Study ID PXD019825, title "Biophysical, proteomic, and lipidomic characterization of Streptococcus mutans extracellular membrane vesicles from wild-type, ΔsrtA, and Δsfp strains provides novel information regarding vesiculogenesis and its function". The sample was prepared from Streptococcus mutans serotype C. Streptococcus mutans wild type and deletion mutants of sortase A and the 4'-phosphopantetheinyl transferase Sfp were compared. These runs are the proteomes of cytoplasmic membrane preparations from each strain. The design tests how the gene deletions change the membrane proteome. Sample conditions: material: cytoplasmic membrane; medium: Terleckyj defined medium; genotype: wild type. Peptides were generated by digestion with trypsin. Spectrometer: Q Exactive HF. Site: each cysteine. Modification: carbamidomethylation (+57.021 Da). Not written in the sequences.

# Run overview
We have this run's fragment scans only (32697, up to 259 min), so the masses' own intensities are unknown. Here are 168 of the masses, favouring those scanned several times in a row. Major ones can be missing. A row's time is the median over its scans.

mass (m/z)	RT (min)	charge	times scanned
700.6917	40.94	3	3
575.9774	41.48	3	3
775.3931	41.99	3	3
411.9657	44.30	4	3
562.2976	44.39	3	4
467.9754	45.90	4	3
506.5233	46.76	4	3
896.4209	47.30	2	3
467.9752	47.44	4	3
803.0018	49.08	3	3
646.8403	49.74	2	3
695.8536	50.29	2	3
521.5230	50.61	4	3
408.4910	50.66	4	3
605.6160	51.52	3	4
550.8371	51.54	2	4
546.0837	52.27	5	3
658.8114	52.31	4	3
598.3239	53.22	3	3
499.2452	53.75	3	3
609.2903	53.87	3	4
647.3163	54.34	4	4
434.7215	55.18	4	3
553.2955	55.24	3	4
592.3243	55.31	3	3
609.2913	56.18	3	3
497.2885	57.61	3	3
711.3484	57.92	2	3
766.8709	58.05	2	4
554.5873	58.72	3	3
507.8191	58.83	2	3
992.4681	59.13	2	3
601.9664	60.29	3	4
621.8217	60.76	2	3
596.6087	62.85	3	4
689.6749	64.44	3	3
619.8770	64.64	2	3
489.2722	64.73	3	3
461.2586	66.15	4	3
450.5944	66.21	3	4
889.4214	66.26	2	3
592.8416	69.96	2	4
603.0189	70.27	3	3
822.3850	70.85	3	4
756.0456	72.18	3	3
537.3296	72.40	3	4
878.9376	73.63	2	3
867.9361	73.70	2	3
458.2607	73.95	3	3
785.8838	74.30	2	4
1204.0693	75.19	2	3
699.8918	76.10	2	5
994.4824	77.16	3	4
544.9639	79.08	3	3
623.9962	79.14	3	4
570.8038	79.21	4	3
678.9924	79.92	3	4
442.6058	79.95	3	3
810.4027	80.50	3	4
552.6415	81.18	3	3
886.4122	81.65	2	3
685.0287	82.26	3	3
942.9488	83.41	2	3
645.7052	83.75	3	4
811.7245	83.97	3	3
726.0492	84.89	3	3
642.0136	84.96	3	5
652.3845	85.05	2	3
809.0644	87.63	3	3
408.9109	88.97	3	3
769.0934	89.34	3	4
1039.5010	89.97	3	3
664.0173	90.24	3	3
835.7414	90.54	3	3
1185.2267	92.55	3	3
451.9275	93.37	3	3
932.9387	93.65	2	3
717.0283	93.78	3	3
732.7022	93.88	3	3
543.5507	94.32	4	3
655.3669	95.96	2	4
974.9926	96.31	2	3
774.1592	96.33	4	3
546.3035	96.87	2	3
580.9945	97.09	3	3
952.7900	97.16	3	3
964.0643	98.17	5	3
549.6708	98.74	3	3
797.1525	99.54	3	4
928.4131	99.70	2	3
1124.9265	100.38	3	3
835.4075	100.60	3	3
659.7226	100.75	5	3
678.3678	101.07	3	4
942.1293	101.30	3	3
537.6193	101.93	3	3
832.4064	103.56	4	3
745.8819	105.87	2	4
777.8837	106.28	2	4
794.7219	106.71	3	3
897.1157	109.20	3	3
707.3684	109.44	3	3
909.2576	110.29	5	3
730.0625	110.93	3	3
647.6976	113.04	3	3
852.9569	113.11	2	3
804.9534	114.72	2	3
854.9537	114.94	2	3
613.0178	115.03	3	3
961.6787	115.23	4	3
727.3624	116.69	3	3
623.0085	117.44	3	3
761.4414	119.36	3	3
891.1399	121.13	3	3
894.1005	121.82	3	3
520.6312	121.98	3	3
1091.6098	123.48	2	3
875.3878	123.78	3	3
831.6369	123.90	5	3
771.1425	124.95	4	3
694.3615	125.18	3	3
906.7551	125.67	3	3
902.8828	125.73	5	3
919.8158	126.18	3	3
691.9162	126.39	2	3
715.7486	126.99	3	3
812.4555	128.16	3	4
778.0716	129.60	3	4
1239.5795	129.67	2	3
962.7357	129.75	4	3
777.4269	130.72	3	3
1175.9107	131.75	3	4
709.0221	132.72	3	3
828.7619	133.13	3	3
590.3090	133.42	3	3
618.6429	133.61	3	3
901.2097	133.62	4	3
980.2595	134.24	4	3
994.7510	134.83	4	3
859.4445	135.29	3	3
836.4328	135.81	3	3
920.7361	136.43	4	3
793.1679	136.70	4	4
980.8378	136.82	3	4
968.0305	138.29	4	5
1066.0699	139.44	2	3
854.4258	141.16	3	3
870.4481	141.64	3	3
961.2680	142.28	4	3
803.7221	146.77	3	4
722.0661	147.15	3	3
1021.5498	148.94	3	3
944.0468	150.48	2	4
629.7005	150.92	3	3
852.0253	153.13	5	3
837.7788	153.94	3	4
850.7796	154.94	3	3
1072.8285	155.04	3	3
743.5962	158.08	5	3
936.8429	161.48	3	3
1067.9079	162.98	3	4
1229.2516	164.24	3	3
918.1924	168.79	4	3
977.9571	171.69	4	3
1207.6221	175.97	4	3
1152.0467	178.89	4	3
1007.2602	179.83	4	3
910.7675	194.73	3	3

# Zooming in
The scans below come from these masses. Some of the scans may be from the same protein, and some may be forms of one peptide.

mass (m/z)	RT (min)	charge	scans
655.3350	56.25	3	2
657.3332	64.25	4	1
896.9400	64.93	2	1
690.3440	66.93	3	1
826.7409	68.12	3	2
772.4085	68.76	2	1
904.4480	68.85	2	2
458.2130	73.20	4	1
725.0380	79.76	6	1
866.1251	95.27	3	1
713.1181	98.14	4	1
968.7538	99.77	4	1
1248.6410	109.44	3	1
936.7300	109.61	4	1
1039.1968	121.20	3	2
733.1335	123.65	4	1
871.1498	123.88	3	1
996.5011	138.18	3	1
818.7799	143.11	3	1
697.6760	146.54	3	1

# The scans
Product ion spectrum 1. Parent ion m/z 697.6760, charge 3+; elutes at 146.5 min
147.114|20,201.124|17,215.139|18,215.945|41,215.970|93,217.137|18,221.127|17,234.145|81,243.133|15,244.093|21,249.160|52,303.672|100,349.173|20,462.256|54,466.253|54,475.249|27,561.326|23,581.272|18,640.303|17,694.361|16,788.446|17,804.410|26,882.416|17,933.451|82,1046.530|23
Best hit: IYDTFLEYLENEVLDSK, 0.99
Source protein: Knr4/Smi1-like domain-containing protein (SMU_685, Q8DV31)
Peak annotations: y(1) at 147.114 | int(LE-CO) at 215.139 | y(2) at 234.145 | int(LE) at 243.133 | int(EN) at 244.093 | a(2) at 249.160 | y(3) at 349.173 | y(4) at 462.256 | y(5) at 561.326 | b(5) at 640.303 | y(7) at 804.410 | b(7) at 882.416 | y(8) at 933.451 | y(9) at 1046.530

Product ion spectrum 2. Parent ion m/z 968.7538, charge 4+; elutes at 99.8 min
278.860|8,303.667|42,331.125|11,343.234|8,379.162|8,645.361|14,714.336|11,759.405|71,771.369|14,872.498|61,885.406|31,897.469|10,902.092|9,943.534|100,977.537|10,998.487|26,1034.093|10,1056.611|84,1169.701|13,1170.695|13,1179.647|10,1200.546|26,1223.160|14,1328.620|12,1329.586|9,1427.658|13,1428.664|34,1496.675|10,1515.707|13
Best hit: KLDNNADNLSDQVSYQLEVANKNQLLAINQQLTR picked at isotope +1, 0.90
Source protein: DNA recombination protein RmuC (rmuC, A0AAX1K0M4)
Peak annotations: int(SDQ) at 331.125 | int(SYQ) at 379.162 | y(5) at 645.361 | b(13)²⁺ at 714.336 | y(6) at 759.405 | b(7) at 771.369 | y(7) at 872.498 | b(8) at 885.406 | y(8) at 943.534 | b(9) at 998.487 | y(9) at 1056.611 | y(10) at 1169.701 | y(10) iso1 at 1170.695 | b(11) at 1200.546 | b(12) at 1328.620 | b(13) at 1427.658 | b(13) iso1 at 1428.664 | b(14)-H2O at 1496.675

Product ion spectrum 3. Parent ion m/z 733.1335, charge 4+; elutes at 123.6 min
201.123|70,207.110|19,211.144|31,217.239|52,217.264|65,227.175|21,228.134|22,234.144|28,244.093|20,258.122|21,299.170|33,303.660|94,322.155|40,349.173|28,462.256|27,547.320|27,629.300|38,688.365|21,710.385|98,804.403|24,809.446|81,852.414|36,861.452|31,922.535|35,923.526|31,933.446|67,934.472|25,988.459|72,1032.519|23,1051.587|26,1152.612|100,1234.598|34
Against scan 1, this peptide measures about 838.50 Da heavier. The peaks in common include that scan's y(2), y(3), y(4), y(7) and y(8).
Best hit: KEVKPEKIYDTFLEYLENEVLDSK, 0.90
Source protein: Knr4/Smi1-like domain-containing protein (SMU_685, Q8DV31)
Peak annotations: y(2) at 234.144 | y(3) at 349.173 | y(4) at 462.256 | y(7) at 804.403 | y(8) at 933.446 | y(23)³⁺ at 934.472

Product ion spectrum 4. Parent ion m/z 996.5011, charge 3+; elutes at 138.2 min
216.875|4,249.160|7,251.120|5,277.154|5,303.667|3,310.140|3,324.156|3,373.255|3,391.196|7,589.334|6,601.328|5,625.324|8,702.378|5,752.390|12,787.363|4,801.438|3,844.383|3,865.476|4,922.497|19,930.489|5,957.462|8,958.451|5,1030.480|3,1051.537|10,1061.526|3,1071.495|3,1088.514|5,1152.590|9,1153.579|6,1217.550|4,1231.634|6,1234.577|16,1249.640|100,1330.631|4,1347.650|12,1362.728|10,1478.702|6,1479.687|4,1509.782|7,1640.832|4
Best hit: YLNPPETTNFGIMFLPTEGLYSEVVR, 0.99
Source protein: DNA recombination protein RmuC (rmuC, A0AAX1K0M4)
Peak annotations: a(2) at 249.160 | b(2) at 277.154 | int(PPE) at 324.156 | y(3) at 373.255 | b(3) at 391.196 | y(5) at 589.334 | y(11)²⁺ at 625.324 | y(6) at 752.390 | y(7) at 865.476 | y(8) at 922.497 | b(9) at 1030.480 | y(9) at 1051.537 | y(10) at 1152.590 | b(11)-NH3 at 1217.550 | y(11)-H2O at 1231.634 | b(11) at 1234.577 | y(11) at 1249.640 | b(12)-NH3 at 1330.631 | b(12) at 1347.650 | y(12) at 1362.728 | b(13) at 1478.702 | y(13) at 1509.782 | y(14) at 1640.832

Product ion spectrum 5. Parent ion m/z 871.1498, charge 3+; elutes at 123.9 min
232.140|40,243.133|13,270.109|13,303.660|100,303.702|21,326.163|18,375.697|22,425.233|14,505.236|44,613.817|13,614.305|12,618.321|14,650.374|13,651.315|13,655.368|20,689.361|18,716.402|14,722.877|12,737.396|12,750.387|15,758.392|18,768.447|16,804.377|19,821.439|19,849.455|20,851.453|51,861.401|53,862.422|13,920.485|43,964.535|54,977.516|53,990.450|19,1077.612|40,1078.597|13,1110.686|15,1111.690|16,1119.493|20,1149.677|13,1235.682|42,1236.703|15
Best hit: RDEHIVVAGPSTLSALLNSLSVGFK picked at isotope +1, 0.90
Source protein: DNA recombination protein RmuC (rmuC, A0AAX1K0M4)
Peak annotations: b(5)²⁺ at 326.163 | b(6)²⁺ at 375.697 | b(7)²⁺ at 425.233 | y(6) at 650.374 | b(5) at 651.315 | y(14)-H2O²⁺ at 716.402 | b(14)-H2O²⁺ at 722.877 | b(6) at 750.387 | b(15)-H2O²⁺ at 758.392 | b(7) at 849.455 | y(8) at 851.453 | b(8) at 920.485 | y(9) at 964.535 | b(9) at 977.516 | y(10) at 1077.612 | y(12) at 1235.682

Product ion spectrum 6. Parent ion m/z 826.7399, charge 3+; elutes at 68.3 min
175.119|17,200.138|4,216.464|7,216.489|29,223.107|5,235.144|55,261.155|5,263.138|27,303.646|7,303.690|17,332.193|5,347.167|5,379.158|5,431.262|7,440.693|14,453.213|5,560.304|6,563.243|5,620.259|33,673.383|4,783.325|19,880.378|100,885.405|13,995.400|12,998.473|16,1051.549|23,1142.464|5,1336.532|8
Best hit: KLDNNADNLSDQVSYQLEVANK, 0.90
Source protein: DNA recombination protein RmuC (rmuC, A0AAX1K0M4)
Peak annotations: y(2) at 261.155 | y(3) at 332.193 | y(4) at 431.262 | y(5) at 560.304 | y(6) at 673.383 | b(8) at 885.405 | y(9) at 1051.549

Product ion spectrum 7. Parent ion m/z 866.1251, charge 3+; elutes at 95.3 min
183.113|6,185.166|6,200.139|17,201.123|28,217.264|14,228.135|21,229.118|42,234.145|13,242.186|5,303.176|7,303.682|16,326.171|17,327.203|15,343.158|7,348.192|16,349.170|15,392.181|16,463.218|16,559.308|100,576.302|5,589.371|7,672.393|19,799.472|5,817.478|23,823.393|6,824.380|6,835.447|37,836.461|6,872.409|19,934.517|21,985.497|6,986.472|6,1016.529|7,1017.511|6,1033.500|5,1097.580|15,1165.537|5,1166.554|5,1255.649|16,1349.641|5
Best hit: VEYAIKLPGNQQGTYVYLPIDSK, 0.99
Source protein: DNA recombination protein RmuC (rmuC, A0AAX1K0M4)
Peak annotations: a(2) at 201.123 | b(2) at 229.118 | y(2) at 234.145 | int(IK) at 242.186 | int(PID) at 326.171 | int(YAI) at 348.192 | y(3) at 349.170 | b(3) at 392.181 | b(4) at 463.218 | y(5) at 559.308 | b(5) at 576.302 | y(6) at 672.393 | b(7)-H2O at 799.472 | b(7) at 817.478 | y(7) at 835.447 | y(8) at 934.517 | y(9) at 1097.580 | y(11) at 1255.649

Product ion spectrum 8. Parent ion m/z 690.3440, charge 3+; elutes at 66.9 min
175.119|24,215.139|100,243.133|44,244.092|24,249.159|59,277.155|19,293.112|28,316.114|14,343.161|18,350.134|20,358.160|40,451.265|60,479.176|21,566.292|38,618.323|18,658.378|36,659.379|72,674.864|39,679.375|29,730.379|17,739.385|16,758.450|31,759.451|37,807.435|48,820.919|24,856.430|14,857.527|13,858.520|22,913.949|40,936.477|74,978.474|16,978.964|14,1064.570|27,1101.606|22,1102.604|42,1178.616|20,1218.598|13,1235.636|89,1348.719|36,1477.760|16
Best hit: LEDAYELGNKEQIDLYR, 0.99
Source protein: DNA recombination protein RmuC (rmuC, A0AAX1K0M4)
Peak annotations: y(1) at 175.119 | a(2) at 215.139 | b(2) at 243.133 | int(LY-CO) at 249.159 | int(LY) at 277.155 | int(YE) at 293.112 | int(EDA) at 316.114 | int(DAY) at 350.134 | b(3) at 358.160 | y(3) at 451.265 | int(EDAY) at 479.176 | y(4) at 566.292 | y(10)²⁺ at 618.323 | y(11)²⁺ at 674.864 | y(5) at 679.375 | y(12)-H2O²⁺ at 730.379 | y(12)²⁺ at 739.385 | y(6) at 807.435 | y(13)²⁺ at 820.919 | y(14)²⁺ at 856.430 | y(15)²⁺ at 913.949 | y(7) at 936.477 | y(16)²⁺ at 978.474 | y(8) at 1064.570 | y(9) at 1178.616 | y(10)-NH3 at 1218.598 | y(10) at 1235.636 | y(11) at 1348.719 | y(12) at 1477.760

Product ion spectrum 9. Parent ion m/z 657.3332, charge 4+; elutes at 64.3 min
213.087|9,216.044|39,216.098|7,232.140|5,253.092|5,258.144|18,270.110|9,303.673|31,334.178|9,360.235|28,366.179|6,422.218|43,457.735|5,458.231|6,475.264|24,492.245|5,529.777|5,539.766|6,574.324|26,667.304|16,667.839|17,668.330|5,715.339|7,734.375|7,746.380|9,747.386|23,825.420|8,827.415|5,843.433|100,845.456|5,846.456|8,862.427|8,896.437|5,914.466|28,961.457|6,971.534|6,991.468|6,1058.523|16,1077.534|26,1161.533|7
Best hit: unassigned

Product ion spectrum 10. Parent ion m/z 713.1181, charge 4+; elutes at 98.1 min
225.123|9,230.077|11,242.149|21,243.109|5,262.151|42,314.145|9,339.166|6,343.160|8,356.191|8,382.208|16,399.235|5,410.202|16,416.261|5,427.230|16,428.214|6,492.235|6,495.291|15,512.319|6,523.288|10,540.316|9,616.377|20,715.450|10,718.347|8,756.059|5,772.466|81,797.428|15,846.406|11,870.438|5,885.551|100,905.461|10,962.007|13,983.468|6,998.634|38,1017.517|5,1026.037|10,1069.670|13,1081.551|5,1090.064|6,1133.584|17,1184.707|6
Best hit: LQNDLSQQLTDLREVLHQNLNDSR, 0.99
Source protein: DNA recombination protein RmuC (rmuC, A0AAX1K0M4)
Peak annotations: b(2)-NH3 at 225.123 | b(2) at 242.149 | y(2) at 262.151 | b(3)-NH3 at 339.166 | int(NDL) at 343.160 | b(3) at 356.191 | int(LRE) at 399.235 | y(8)²⁺ at 492.235 | y(6) at 718.347 | y(19)³⁺ at 756.059 | y(13)²⁺ at 797.428 | y(7) at 846.406 | y(15)²⁺ at 905.461 | y(16)²⁺ at 962.007 | y(8) at 983.468 | y(17)-NH3²⁺ at 1017.517 | y(17)²⁺ at 1026.037 | y(18)-NH3²⁺ at 1081.551 | y(18)²⁺ at 1090.064 | y(19)²⁺ at 1133.584
Likely interfering peptide: LGANAILGVSIAVAR [z=2] - y(4) at 416.261 | b(5) at 427.230 | b(6) at 540.316 | y(6) at 616.377 | y(7) at 715.450 | y(8) at 772.466 | y(9) at 885.551 | y(10) at 998.634 | y(11) at 1069.670

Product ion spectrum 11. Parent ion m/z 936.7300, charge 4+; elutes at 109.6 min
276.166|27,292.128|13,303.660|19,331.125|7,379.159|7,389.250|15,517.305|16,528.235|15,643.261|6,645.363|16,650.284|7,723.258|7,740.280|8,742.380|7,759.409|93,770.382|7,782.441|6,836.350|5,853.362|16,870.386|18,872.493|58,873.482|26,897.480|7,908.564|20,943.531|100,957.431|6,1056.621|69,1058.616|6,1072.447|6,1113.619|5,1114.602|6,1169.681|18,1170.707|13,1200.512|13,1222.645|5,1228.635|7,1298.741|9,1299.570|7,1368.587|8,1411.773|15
Best hit: LDNNADNLSDQVSYQLEVANKNQLLAINQQLTR picked at isotope +1, 0.90
Source protein: DNA recombination protein RmuC (rmuC, A0AAX1K0M4)
Peak annotations: y(2) at 276.166 | int(YQ) at 292.128 | int(SDQ) at 331.125 | int(SYQ) at 379.159 | y(3) at 389.250 | y(4) at 517.305 | b(5) at 528.235 | b(6) at 643.261 | y(5) at 645.363 | b(7)-NH3 at 740.280 | y(6)-NH3 at 742.380 | y(6) at 759.409 | b(8)-NH3 at 853.362 | b(8) at 870.386 | y(7) at 872.493 | y(8) at 943.531 | b(9) at 957.431 | y(9) at 1056.621 | b(10) at 1072.447 | y(10) at 1169.681 | b(11) at 1200.512 | y(21)²⁺ at 1222.645 | b(12) at 1299.570 | b(13)-H2O at 1368.587 | y(12) at 1411.773

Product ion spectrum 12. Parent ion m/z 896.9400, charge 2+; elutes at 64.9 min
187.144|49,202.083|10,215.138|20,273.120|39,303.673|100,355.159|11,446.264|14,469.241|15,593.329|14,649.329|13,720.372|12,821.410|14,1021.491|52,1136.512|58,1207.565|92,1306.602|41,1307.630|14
Best hit: TLNSAVAN(+0.98)AENNFGLEK, 0.99
Source protein: Large ribosomal subunit protein uL22 (rplV, Q8DS19)
Peak annotations: a(2) at 187.144 | int(NS) at 202.083 | b(2) at 215.138 | int(NSA) at 273.120 | y(4) at 446.264 | b(5)-H2O at 469.241 | y(5) at 593.329 | y(7) at 821.410 | y(9) at 1021.491 | y(10) at 1136.512 | y(11) at 1207.565 | y(12) at 1306.602

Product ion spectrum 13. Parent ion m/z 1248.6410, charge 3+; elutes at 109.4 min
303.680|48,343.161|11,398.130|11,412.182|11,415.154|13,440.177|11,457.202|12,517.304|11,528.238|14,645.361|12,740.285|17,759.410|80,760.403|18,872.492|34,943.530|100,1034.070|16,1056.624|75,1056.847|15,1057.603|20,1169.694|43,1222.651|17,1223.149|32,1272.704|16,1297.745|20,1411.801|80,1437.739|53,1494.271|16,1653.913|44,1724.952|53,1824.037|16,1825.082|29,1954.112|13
Best hit: LDNNADNLSDQVSYQLEVANKNQLLAINQQLTR picked at isotope +1, 0.90
Source protein: DNA recombination protein RmuC (rmuC, A0AAX1K0M4)
Peak annotations: b(3) at 343.161 | int(DNNA) at 415.154 | b(4)-NH3 at 440.177 | b(4) at 457.202 | y(4) at 517.304 | b(5) at 528.238 | y(5) at 645.361 | b(7)-NH3 at 740.285 | y(6) at 759.410 | y(7) at 872.492 | y(8) at 943.530 | y(9) at 1056.624 | y(10) at 1169.694 | y(21)²⁺ at 1222.651 | y(21)²⁺ iso1 at 1223.149 | y(11) at 1297.745 | y(12) at 1411.801 | y(14) at 1653.913 | y(15) at 1724.952 | y(16) at 1824.037

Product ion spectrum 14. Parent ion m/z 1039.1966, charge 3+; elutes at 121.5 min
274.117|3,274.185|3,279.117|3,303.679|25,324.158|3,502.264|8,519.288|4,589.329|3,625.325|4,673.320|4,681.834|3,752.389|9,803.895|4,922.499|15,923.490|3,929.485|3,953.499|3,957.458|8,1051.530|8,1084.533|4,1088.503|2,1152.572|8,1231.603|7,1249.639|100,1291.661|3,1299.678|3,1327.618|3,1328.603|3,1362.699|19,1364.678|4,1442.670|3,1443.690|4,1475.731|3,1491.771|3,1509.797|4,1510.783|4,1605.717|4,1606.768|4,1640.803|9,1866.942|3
Against scan 4, the neutral mass is about 128.09 Da heavier. Recurring here: scan 4's y(8), y(9), y(10), y(11), y(11)²⁺, y(12), y(13) and y(14). Shifted by that mass: scan 4's b(3) to 519.288 (b(4) here), b(12) to 1475.731 (b(13) here), b(13) to 1606.768 (b(14) here).
Best hit: KYLNPPETTNFGIMFLPTEGLYSEVVR, 0.90
Source protein: DNA recombination protein RmuC (rmuC, A0AAX1K0M4)
Peak annotations: y(2) at 274.185 | b(4)-NH3 at 502.264 | b(4) at 519.288 | y(5) at 589.329 | y(11)²⁺ at 625.325 | b(12)-NH3²⁺ at 673.320 | b(12)²⁺ at 681.834 | y(6) at 752.389 | b(14)²⁺ at 803.895 | y(8) at 922.499 | y(9) at 1051.530 | y(10) at 1152.572 | y(11)-H2O at 1231.603 | y(11) at 1249.639 | y(12) at 1362.699 | b(13) at 1475.731 | y(13)-H2O at 1491.771 | y(13) at 1509.797 | b(14) at 1606.768 | y(14) at 1640.803 | b(16) at 1866.942

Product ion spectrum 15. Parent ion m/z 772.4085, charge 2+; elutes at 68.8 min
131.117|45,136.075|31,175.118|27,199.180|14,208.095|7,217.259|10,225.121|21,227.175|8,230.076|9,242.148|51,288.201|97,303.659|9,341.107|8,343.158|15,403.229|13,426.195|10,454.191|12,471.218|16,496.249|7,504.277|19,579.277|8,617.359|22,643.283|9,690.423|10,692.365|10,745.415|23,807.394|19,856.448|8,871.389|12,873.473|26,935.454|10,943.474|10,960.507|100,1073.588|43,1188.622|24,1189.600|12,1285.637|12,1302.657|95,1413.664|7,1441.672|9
Best hit: LQNDLSQQLTDLR, 0.99
Source protein: DNA recombination protein RmuC (rmuC, A0AAX1K0M4)
Peak annotations: y(1) at 175.118 | b(2)-NH3 at 225.121 | int(ND) at 230.076 | b(2) at 242.148 | y(2) at 288.201 | int(NDL) at 343.158 | y(3) at 403.229 | b(4)-NH3 at 454.191 | b(4) at 471.218 | y(4) at 504.277 | y(5) at 617.359 | y(6) at 745.415 | y(7)-NH3 at 856.448 | y(7) at 873.473 | y(8)-NH3 at 943.474 | y(8) at 960.507 | y(9) at 1073.588 | y(10) at 1188.622 | y(11)-NH3 at 1285.637 | y(11) at 1302.657

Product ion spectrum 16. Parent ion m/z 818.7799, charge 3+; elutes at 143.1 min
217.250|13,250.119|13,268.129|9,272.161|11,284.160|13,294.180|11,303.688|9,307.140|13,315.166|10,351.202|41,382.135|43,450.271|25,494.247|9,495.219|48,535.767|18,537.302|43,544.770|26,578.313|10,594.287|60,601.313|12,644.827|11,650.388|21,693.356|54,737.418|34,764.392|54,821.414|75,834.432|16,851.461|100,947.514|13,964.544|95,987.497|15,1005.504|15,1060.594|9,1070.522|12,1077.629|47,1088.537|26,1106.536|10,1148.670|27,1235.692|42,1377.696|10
Best hit: DEHIVVAGPSTLSALLNSLSVGFK, 0.99
Source protein: DNA recombination protein RmuC (rmuC, A0AAX1K0M4)
Peak annotations: int(LSA) at 272.161 | y(2) at 294.180 | int(LNS) at 315.166 | y(3) at 351.202 | b(3) at 382.135 | y(4) at 450.271 | b(10)-H2O²⁺ at 494.247 | b(4) at 495.219 | y(5) at 537.302 | b(11)-H2O²⁺ at 544.770 | b(5) at 594.287 | b(12)-H2O²⁺ at 601.313 | b(13)-H2O²⁺ at 644.827 | y(6) at 650.388 | b(6) at 693.356 | y(7) at 737.418 | b(7) at 764.392 | b(8) at 821.414 | y(8)-NH3 at 834.432 | y(8) at 851.461 | y(9)-NH3 at 947.514 | y(9) at 964.544 | b(10) at 1005.504 | y(10)-NH3 at 1060.594 | y(10) at 1077.629 | b(11)-H2O at 1088.537 | b(11) at 1106.536 | y(11) at 1148.670 | y(12) at 1235.692 | b(14) at 1377.696

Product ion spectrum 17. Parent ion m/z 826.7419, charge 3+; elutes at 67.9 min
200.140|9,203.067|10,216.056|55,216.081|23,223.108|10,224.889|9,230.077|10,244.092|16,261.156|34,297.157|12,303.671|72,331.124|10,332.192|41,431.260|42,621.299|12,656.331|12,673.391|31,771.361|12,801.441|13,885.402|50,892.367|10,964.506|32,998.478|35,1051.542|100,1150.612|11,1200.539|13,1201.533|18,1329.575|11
The same precursor as scan 6 and at about the same time. The peaks in common include that scan's b(8), y(2), y(3), y(4), y(6) and y(9).
Best hit: KLDNNADNLSDQVSYQLEVANK, 0.99
Source protein: DNA recombination protein RmuC (rmuC, A0AAX1K0M4)
Peak annotations: int(SD) at 203.067 | int(DN) at 230.077 | int(DQ) at 244.092 | y(2) at 261.156 | int(SDQ) at 331.124 | y(3) at 332.192 | y(4) at 431.260 | b(6) at 656.331 | y(6) at 673.391 | b(7) at 771.361 | y(7) at 801.441 | b(8) at 885.402 | y(8) at 964.506 | b(9) at 998.478 | y(9) at 1051.542 | y(10) at 1150.612 | b(11) at 1200.539 | b(11) iso1 at 1201.533

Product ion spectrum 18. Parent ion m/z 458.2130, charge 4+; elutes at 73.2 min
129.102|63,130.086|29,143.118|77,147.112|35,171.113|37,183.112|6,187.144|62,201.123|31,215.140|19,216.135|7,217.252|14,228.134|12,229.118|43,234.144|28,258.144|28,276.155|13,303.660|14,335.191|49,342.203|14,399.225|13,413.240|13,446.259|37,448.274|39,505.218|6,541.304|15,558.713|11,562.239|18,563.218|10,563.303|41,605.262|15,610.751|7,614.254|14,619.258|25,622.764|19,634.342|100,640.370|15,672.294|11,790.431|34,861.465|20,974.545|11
Best hit: TLNSAVANAENNFGLEK with a calcium ion in place of two protons (+37.947 Da); the site is not settled, 0.40; something unlisted, 0.60
Source protein: Large ribosomal subunit protein uL22 (rplV, Q8DS19), if the peptide is right
Peak annotations: y(1)-H2O at 129.102 | y(1)-NH3 at 130.086 | y(1) at 147.112 | a(2) at 187.144 | b(2) at 215.140 | y(2)-H2O at 258.144 | y(2) at 276.155 | y(4) at 446.259 | y(11)-NH3²⁺ at 614.254 | y(11)²⁺ at 622.764 | y(12)²⁺ at 672.294

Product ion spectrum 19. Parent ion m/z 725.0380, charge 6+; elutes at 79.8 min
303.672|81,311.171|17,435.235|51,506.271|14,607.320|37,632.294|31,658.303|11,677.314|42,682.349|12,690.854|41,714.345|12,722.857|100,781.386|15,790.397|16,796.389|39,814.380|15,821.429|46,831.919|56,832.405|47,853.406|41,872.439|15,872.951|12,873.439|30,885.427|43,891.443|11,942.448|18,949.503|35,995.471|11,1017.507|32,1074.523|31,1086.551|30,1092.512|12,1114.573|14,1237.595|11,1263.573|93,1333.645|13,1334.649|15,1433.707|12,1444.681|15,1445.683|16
Best hit: unidentified

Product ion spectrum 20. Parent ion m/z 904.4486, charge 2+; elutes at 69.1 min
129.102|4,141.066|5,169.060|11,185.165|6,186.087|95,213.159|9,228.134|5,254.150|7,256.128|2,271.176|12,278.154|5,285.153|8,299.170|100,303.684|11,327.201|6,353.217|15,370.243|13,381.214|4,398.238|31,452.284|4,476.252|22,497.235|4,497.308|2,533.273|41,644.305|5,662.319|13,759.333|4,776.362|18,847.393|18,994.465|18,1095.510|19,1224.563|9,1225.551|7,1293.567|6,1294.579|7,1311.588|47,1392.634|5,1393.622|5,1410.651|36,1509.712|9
Best hit: ANLVVSETFANEGPTMK, 0.99
Source protein: Large ribosomal subunit protein uL22 (rplV, Q8DS19)
Peak annotations: y(1)-H2O at 129.102 | b(2)-NH3 at 169.060 | int(LV-CO) at 185.165 | b(2) at 186.087 | int(LV) at 213.159 | int(NL) at 228.134 | int(GPT) at 256.128 | a(3) at 271.176 | y(2) at 278.154 | b(3) at 299.170 | int(NLV) at 327.201 | a(4) at 370.243 | b(4)-NH3 at 381.214 | b(4) at 398.238 | y(4) at 476.252 | b(5) at 497.308 | y(5) at 533.273 | y(6)-H2O at 644.305 | y(6) at 662.319 | y(7)-NH3 at 759.333 | y(7) at 776.362 | y(8) at 847.393 | y(9) at 994.465 | y(10) at 1095.510 | y(11) at 1224.563 | y(12)-H2O at 1293.567 | y(12)-H2O iso1 at 1294.579 | y(12) at 1311.588 | y(13)-H2O at 1392.634 | y(13)-NH3 at 1393.622 | y(13) at 1410.651 | y(14) at 1509.712

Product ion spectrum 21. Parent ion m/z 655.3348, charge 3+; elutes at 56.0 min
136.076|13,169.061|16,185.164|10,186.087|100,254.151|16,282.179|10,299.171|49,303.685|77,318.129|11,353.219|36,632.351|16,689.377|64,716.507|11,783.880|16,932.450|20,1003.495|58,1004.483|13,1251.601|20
Relative to scan 20, this peptide measures about 156.10 Da heavier. Shared peaks include that scan's b(2) and b(3). Shifted by that mass: scan 20's y(4) to 632.351 (y(5) here), y(5) to 689.377 (y(6) here), y(7) to 932.450 (y(8) here), y(8) to 1003.495 (y(9) here), y(10) to 1251.601 (y(11) here).
Best hit: ANLVVSETFANEGPTMKR, 0.90
Source protein: Large ribosomal subunit protein uL22 (rplV, Q8DS19)
Peak annotations: b(2)-NH3 at 169.061 | b(2) at 186.087 | b(3) at 299.171 | int(SET) at 318.129 | y(5) at 632.351 | y(6) at 689.377 | y(14)²⁺ at 783.880 | y(8) at 932.450 | y(9) at 1003.495 | y(11) at 1251.601

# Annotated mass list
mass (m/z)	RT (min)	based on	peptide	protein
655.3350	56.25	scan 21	ANLVVSETFANEGPTMKR	rplV
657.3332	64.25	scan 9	not assigned	-
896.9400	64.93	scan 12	TLNSAVAN(+0.98)AENNFGLEK	rplV
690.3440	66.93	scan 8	LEDAYELGNKEQIDLYR	rmuC
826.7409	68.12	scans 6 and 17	KLDNNADNLSDQVSYQLEVANK	rmuC
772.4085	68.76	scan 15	LQNDLSQQLTDLR	rmuC
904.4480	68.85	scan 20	ANLVVSETFANEGPTMK	rplV
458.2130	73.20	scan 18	TLNSAVANAENNFGLEK and a calcium ion in place of two protons (+37.947 Da), position not fixed by the fragments (only a guess)	rplV, if the peptide is right
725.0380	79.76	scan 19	not assigned	-
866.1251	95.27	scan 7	VEYAIKLPGNQQGTYVYLPIDSK	rmuC
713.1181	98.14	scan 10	LQNDLSQQLTDLREVLHQNLNDSR	rmuC
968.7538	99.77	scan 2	KLDNNADNLSDQVSYQLEVANKNQLLAINQQLTR picked at isotope +1	rmuC
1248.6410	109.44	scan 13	LDNNADNLSDQVSYQLEVANKNQLLAINQQLTR picked at isotope +1	rmuC
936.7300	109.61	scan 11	LDNNADNLSDQVSYQLEVANKNQLLAINQQLTR picked at isotope +1	rmuC
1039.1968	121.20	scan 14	KYLNPPETTNFGIMFLPTEGLYSEVVR	rmuC
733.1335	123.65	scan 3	KEVKPEKIYDTFLEYLENEVLDSK	Knr4/Smi1-like domain-containing protein (Q8DV31)
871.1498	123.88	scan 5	RDEHIVVAGPSTLSALLNSLSVGFK picked at isotope +1	rmuC
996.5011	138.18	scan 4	YLNPPETTNFGIMFLPTEGLYSEVVR	rmuC
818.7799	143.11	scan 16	DEHIVVAGPSTLSALLNSLSVGFK	rmuC
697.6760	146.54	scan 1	IYDTFLEYLENEVLDSK	Knr4/Smi1-like domain-containing protein (Q8DV31)

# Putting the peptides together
- Scans 1 and 3: 2 peptides of Knr4/Smi1-like domain-containing protein (SMU_685, Q8DV31). These scans cover residues 110-133 of its 133 residues.
- Scans 2, 4, 5, 6, 7, 8, 10, 11, 13, 14, 15, 16 and 17: 11 peptides of DNA recombination protein RmuC (rmuC, A0AAX1K0M4). These scans cover residues 33-90, 214-236, 245-261, 278-304 and 314-338 of its 424 residues.
- Scans 12, 20 and 21: 3 peptides of Large ribosomal subunit protein uL22 (rplV, Q8DS19). These scans cover residues 54-88 of its 114 residues. Scan 18 may belong here too.